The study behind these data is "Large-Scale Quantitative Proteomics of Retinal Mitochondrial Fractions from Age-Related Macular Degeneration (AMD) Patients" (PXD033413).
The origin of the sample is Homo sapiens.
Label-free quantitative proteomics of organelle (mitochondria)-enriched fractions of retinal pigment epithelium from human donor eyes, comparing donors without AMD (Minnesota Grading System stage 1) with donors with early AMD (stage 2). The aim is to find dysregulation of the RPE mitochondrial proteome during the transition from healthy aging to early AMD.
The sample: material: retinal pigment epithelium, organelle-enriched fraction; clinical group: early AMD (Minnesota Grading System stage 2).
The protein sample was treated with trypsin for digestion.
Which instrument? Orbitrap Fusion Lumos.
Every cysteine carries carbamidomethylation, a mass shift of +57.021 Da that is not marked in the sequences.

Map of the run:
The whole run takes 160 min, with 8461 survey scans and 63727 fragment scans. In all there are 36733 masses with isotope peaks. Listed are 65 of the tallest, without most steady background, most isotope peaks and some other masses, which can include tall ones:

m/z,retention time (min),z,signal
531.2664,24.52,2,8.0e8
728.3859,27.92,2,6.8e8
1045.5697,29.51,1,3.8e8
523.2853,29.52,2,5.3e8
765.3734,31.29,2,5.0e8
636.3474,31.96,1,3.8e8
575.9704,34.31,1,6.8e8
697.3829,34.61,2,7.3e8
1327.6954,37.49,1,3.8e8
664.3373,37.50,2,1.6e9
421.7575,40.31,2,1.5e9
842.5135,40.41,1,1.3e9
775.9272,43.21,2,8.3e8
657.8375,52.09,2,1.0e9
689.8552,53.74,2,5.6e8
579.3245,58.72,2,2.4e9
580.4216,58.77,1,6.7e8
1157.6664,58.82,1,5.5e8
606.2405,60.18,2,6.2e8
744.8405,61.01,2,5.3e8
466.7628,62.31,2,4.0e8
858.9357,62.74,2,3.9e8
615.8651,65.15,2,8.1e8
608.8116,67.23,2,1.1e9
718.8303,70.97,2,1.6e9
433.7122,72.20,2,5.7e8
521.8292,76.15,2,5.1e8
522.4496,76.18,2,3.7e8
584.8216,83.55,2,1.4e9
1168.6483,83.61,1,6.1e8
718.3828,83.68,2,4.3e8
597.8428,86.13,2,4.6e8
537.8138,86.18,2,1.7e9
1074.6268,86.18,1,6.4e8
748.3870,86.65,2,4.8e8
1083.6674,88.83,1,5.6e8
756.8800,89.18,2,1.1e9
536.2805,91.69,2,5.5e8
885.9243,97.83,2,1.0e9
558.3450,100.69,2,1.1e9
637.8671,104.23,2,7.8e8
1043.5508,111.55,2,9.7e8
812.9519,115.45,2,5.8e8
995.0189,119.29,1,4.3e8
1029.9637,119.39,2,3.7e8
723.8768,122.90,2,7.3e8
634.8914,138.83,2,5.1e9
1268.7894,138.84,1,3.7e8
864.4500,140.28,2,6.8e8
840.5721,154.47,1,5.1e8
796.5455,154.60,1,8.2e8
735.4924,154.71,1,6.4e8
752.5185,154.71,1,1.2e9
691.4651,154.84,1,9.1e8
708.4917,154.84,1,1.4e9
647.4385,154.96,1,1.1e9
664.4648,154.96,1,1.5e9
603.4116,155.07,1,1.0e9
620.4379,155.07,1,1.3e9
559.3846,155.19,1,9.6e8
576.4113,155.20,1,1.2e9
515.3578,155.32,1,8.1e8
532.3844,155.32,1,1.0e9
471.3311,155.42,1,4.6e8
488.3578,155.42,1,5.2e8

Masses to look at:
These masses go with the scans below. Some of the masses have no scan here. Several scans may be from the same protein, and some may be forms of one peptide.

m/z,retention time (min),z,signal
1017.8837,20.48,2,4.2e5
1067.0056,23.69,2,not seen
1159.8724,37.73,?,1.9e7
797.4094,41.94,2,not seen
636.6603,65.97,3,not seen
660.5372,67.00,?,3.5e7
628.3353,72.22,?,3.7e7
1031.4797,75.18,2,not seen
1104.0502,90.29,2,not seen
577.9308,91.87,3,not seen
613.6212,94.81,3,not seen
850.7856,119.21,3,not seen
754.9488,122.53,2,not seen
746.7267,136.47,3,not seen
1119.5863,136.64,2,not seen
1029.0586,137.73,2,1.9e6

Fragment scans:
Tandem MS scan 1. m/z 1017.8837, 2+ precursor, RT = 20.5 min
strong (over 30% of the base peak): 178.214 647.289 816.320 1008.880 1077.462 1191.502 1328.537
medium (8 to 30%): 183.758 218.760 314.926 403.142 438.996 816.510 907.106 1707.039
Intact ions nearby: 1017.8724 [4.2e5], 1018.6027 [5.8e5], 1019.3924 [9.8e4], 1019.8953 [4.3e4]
Match: SPSDCCHNQCAAGCTGPR
Estimated probability: 0.60
Other contenders: something else - 0.40
Peak annotations:
mz,ion
403.142,internal NQC
647.289,y6
1008.880,parent-H2O++
1077.462,y10
1191.502,y11
1328.537,y12

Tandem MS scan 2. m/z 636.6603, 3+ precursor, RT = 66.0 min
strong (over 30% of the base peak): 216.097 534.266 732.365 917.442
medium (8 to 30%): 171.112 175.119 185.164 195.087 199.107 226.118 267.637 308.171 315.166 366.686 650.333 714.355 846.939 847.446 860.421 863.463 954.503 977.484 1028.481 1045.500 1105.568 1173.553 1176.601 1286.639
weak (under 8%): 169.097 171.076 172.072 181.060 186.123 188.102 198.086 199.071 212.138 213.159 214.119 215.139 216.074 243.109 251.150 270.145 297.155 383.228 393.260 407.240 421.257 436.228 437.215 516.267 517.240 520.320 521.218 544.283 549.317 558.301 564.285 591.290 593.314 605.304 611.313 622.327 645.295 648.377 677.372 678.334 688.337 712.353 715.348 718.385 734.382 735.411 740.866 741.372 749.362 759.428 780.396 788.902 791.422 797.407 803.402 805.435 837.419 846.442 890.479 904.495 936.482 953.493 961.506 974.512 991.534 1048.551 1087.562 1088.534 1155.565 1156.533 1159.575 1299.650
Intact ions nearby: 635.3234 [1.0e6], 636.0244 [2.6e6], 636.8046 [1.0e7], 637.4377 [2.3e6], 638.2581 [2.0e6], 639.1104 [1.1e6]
Match: TNVLGHLQQGGAPTPFDR
Estimated probability: 0.99
Peak annotations:
mz,ion
169.097,internal AP
171.112,internal LG
175.119,y1
185.164,internal VL-CO
186.123,internal NV-CO
188.102,a2
195.087,internal GH
198.086,b2-H2O
199.071,b2-NH3
199.107,internal PT
213.159,internal VL
214.119,internal NV
216.097,b2
226.118,internal GAP
243.109,internal QGG
251.150,internal HL
267.637,y4++
270.145,internal APT
297.155,b3-H2O
308.171,internal LGH
315.166,b3
366.686,y6++
407.240,internal VLGH
421.257,internal LGHL
436.228,internal GHLQ
437.215,y3
516.267,b10-NH3++
517.240,y4-NH3
534.266,y4
544.283,b11-H2O++
605.304,b6-NH3
622.327,b6
712.353,y13++
714.355,y6-H2O
715.348,y6-NH3
718.385,b7-NH3
732.365,y6
735.411,b7
740.866,y14++
741.372,y14++ M+1
788.902,y15-NH3++
797.407,y15++
803.402,y7
846.442,b8-NH3
846.939,y16++
847.446,y16++ M+1
860.421,y8
863.463,b8
917.442,y9
974.512,b9-NH3
991.534,b9
1028.481,y10-NH3
1045.500,y10
1048.551,b10
1087.562,b11-H2O
1088.534,b11-NH3
1105.568,b11
1155.565,y11-H2O
1156.533,y11-NH3
1159.575,b12-NH3
1173.553,y11
1176.601,b12
1286.639,y12

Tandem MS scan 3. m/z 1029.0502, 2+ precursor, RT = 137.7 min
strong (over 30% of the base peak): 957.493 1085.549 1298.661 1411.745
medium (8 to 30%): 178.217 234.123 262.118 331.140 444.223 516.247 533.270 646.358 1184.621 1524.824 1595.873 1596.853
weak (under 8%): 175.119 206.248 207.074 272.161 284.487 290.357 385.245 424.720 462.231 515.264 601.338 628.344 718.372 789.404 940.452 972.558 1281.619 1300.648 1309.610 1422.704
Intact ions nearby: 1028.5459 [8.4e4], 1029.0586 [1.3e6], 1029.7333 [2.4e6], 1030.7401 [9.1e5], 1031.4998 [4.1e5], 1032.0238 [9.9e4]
Match: NFSLAILNVGAPAAGMNAAVR
Estimated probability: 0.99
Peak annotations:
mz,ion
175.119,y1
234.123,a2
262.118,b2
272.161,internal SLA
331.140,b3-H2O
385.245,internal SLAI
444.223,b4-H2O
462.231,b4
515.264,b5-H2O
516.247,b5-NH3
533.270,b5
628.344,b6-H2O
646.358,b6
718.372,y7
789.404,y8
957.493,y10
972.558,b9
1085.549,y12
1184.621,y13
1298.661,y14
1411.745,y15
1524.824,y16
1595.873,y17

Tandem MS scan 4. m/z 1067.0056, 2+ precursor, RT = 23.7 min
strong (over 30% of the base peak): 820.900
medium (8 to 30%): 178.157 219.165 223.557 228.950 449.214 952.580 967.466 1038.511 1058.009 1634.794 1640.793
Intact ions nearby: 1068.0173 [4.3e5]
Match: QPDGTPGGSGAAVAPAAGQGSHSR
Estimated probability: 0.60
Other contenders: something else - 0.40
Peak annotations:
mz,ion
967.466,y10
1038.511,y11
1058.009,parent-H2O++
1634.794,y19

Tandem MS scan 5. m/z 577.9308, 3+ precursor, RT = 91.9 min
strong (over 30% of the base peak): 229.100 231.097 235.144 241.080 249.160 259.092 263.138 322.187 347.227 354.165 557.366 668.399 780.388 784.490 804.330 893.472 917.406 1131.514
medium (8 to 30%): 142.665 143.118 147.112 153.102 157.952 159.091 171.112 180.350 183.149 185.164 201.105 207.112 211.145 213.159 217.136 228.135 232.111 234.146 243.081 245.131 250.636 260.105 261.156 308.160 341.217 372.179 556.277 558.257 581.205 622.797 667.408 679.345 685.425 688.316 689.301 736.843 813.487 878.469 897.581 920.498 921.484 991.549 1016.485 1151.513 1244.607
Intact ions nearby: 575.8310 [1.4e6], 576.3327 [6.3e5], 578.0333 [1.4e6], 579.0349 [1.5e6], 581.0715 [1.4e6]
Match: VCPMIDVIDHDDFR
Estimated probability: 0.99
Peak annotations:
mz,ion
232.111,a2
260.105,b2
322.187,y2
556.277,internal PMIDV
622.797,y10++
688.316,y11++
689.301,y5
736.843,y12++
804.330,y6
917.406,y7
1016.485,y8
1131.514,y9
1244.607,y10

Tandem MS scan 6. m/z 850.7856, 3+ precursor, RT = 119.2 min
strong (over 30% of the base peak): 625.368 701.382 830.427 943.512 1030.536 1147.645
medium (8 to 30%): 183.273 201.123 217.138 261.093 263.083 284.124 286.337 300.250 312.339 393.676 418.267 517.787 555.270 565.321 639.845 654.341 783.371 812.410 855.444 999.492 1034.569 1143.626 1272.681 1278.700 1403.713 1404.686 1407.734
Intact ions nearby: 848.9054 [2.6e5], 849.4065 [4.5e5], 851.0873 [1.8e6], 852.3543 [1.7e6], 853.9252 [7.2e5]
Match: KPSALQPPNTLMELSLEPADSLAK
Estimated probability: 0.90
Peak annotations:
mz,ion
201.123,y2-NH3
261.093,internal ME
284.124,internal PAD
418.267,y4
517.787,b10++
565.321,b11-H2O++
625.368,b6
639.845,b12++
701.382,y7
812.410,y8-H2O
830.427,y8
943.512,y9
1030.536,y10
1034.569,b10
1143.626,y11
1147.645,b11
1272.681,y12
1278.700,b12
1403.713,y13
1407.734,b13

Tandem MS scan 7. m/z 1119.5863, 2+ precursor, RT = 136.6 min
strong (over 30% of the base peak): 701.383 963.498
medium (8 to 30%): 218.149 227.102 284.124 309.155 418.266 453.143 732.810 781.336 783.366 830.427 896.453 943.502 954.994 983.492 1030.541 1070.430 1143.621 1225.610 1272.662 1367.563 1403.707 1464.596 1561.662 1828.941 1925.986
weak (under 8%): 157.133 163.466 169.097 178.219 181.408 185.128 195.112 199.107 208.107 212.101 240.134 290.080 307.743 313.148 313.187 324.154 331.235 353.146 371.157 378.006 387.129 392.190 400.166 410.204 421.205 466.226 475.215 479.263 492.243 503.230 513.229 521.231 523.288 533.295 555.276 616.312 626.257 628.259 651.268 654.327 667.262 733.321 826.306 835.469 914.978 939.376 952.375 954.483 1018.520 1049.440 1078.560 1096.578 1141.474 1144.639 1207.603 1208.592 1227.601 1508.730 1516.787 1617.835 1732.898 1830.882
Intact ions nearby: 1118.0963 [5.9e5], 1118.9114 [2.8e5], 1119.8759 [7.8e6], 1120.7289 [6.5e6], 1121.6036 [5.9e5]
Against scan 6, the neutral mass is about 312.18 Da lighter. Shared peaks include that scan's y4, y7, y8, y9, y10, y11, y12 and y13. Moved by the same mass: that scan's b6 to 313.187 (b3 here), b11 to 835.469 (b8 here).
Match: ALQPPNTLMELSLEPADSLAK
Estimated probability: 0.99
Peak annotations:
mz,ion
157.133,a2
169.097,internal PA
185.128,b2
195.112,internal PP
199.107,internal EP-CO
212.101,internal PN
218.149,y2
227.102,internal EP
284.124,internal PAD
309.155,internal PPN
313.148,internal PNT
313.187,b3
331.235,y3
371.157,internal PADS
410.204,internal PPNT
418.266,y4
523.288,internal PPNTL
533.295,y5
555.276,internal PADSLA
654.327,internal PPNTLM
701.383,y7
830.427,y8
835.469,b8
914.978,y17++
943.502,y9
954.483,y18-H2O++
954.994,y18-NH3++
963.498,y18++
1018.520,y19-H2O++
1030.541,y10
1143.621,y11
1272.662,y12
1403.707,y13
1516.787,y14
1617.835,y15
1828.941,y17
1925.986,y18

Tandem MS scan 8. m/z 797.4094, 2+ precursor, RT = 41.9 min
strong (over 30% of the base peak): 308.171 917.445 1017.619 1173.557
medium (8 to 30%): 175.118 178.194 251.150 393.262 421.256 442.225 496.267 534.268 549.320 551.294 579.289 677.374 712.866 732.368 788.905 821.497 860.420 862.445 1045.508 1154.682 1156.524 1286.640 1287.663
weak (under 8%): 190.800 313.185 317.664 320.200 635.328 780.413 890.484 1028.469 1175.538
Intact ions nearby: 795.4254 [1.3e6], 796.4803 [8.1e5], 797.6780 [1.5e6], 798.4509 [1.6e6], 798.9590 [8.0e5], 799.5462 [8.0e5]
Relative to scan 2, this peptide measures about 314.15 Da lighter. The peaks in common include that scan's y1, y4, y6, y8, y9, y10, y11 and y12. Shifted by that mass: that scan's b6 to 308.171 (b3 here), b7 to 421.256 (b4 here), b8 to 549.320 (b5 here), b9 to 677.374 (b6 here), b12 to 862.445 (b9 here).
Match: LGHLQQGGAPTPFDR
Estimated probability: 0.99
Peak annotations:
mz,ion
175.118,y1
251.150,internal HL
308.171,b3
393.262,a4
421.256,b4
534.268,y4
549.320,b5
677.374,b6
732.368,y6
788.905,parent-NH3++
860.420,y8
862.445,b9
917.445,y9
1028.469,y10-NH3
1045.508,y10
1156.524,y11-NH3
1173.557,y11
1286.640,y12
1287.663,b13-NH3

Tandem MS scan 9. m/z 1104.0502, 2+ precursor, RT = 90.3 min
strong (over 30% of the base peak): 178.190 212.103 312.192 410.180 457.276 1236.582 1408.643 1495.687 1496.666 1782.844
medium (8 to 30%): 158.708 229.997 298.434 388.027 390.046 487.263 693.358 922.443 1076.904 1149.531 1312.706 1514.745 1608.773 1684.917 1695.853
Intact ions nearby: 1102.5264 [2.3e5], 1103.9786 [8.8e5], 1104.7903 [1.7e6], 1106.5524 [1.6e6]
Match: TPLLSSLSATSNNSTVACIDR
Estimated probability: 0.90
Peak annotations:
mz,ion
312.192,b3
1149.531,y10
1236.582,y11
1408.643,y13
1495.687,y14
1608.773,y15
1782.844,y17

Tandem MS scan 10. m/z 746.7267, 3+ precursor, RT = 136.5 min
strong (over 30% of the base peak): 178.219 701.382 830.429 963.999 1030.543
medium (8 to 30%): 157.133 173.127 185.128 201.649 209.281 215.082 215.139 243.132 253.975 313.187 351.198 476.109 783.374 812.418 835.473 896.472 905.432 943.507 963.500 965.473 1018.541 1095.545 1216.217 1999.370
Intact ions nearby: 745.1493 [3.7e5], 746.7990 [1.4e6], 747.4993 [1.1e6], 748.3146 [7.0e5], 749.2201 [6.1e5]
The same neutral mass as scan 7, at another charge and at about the same time. Shared peaks include scan 7's b2, b3, b8, y7, y8, y9, y10 and y18++.
Match: ALQPPNTLMELSLEPADSLAK
Estimated probability: 0.90
Peak annotations:
mz,ion
157.133,a2
185.128,b2
215.139,internal TL
243.132,internal EL
313.187,b3
351.198,y7++
701.382,y7
812.418,y8-H2O
830.429,y8
835.473,b8
943.507,y9
963.500,y18++
963.999,y18++ M+1
1030.543,y10
1095.545,b10

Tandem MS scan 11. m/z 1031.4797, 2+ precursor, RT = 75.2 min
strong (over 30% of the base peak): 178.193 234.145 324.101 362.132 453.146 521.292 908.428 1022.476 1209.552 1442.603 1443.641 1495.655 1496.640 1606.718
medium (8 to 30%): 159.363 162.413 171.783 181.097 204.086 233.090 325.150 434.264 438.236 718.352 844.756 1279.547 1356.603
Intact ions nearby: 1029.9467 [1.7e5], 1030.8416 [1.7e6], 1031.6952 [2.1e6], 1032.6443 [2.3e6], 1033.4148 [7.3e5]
Match: TGPSIYSFHCEYVSSLSK
Estimated probability: 0.99
Peak annotations:
mz,ion
234.145,y2
325.150,b4-H2O
434.264,y4
438.236,b5-H2O
453.146,internal CEY
521.292,y5
1022.476,parent-H2O++
1209.552,y10
1279.547,b11
1442.603,b12
1443.641,y12
1606.718,y13

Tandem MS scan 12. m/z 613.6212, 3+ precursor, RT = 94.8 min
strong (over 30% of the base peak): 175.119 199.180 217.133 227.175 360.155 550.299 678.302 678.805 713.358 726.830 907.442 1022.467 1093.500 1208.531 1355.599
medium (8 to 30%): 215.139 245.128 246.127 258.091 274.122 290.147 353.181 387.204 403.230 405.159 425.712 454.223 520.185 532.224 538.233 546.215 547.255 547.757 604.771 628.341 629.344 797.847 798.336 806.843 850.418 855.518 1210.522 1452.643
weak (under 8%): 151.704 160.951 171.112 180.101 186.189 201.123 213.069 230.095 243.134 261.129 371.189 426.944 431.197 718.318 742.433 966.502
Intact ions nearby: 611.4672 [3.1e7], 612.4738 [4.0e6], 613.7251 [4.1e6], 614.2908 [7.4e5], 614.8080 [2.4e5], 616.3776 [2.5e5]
Match: ILCPFDADGHYFIDR
Estimated probability: 0.99
Peak annotations:
mz,ion
175.119,y1
199.180,a2
217.133,internal PF-CO
227.175,b2
230.095,internal CP-CO
245.128,internal PF
246.127,internal LC-CO
258.091,internal CP
274.122,internal LC
290.147,y2
360.155,internal PFD
387.204,b3
403.230,y3
405.159,internal CPF
425.712,y6++
454.223,y7++
520.185,internal CPFD
538.233,y13+++
546.215,internal PFDAD
547.255,y9++
547.757,y9++ M+1
550.299,y4
604.771,y10++
678.302,y11++
678.805,y11++ M+1
713.358,y5
718.318,y12-NH3++
726.830,y12++
797.847,y13-H2O++
798.336,y13-NH3++
806.843,y13++
850.418,y6
907.442,y7
1022.467,y8
1093.500,y9
1208.531,y10
1355.599,y11
1452.643,y12

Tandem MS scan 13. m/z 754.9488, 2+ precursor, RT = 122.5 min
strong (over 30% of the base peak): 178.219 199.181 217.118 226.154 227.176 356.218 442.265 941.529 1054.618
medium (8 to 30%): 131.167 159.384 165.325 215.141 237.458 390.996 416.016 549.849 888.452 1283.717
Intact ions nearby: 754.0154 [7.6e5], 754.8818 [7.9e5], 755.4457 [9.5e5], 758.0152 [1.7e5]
Match: LLEVLSGEILPKPT
Estimated probability: 0.90
Peak annotations:
mz,ion
199.181,a2
217.118,y2
226.154,internal PK
227.176,b2
356.218,b3
442.265,y4
941.529,y9
1054.618,y10

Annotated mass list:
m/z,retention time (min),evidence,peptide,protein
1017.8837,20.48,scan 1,SPSDCCHNQCAAGCTGPR (uncertain),"EGFR, if the peptide is right"
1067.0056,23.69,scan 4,QPDGTPGGSGAAVAPAAGQGSHSR (uncertain),"GALNT10, if the peptide is right"
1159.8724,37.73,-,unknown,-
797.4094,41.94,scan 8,LGHLQQGGAPTPFDR,PFKL
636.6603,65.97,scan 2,TNVLGHLQQGGAPTPFDR,PFKL
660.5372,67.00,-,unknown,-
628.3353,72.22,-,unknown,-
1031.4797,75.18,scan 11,TGPSIYSFHCEYVSSLSK,ATP6AP1
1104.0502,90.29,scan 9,TPLLSSLSATSNNSTVACIDR,EGFR
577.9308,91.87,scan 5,VCPMIDVIDHDDFR,GALNT10
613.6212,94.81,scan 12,ILCPFDADGHYFIDR,KCTD4
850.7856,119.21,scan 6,KPSALQPPNTLMELSLEPADSLAK,TMEM72
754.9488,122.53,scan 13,LLEVLSGEILPKPT,SPTBN2
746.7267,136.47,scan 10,ALQPPNTLMELSLEPADSLAK,TMEM72
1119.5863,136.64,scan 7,ALQPPNTLMELSLEPADSLAK,TMEM72
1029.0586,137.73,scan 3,NFSLAILNVGAPAAGMNAAVR,PFKL

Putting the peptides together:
- Scans 2, 3 and 8: 3 peptides of ATP-dependent 6-phosphofructokinase, liver type (PFKL, P17858). These scans cover residues 399-419 and 655-672 of its 780 residues.
- Scans 6, 7 and 10: 2 peptides of Transmembrane protein 72 (TMEM72, A0PK05). These scans cover residues 195-218 of its 275 residues.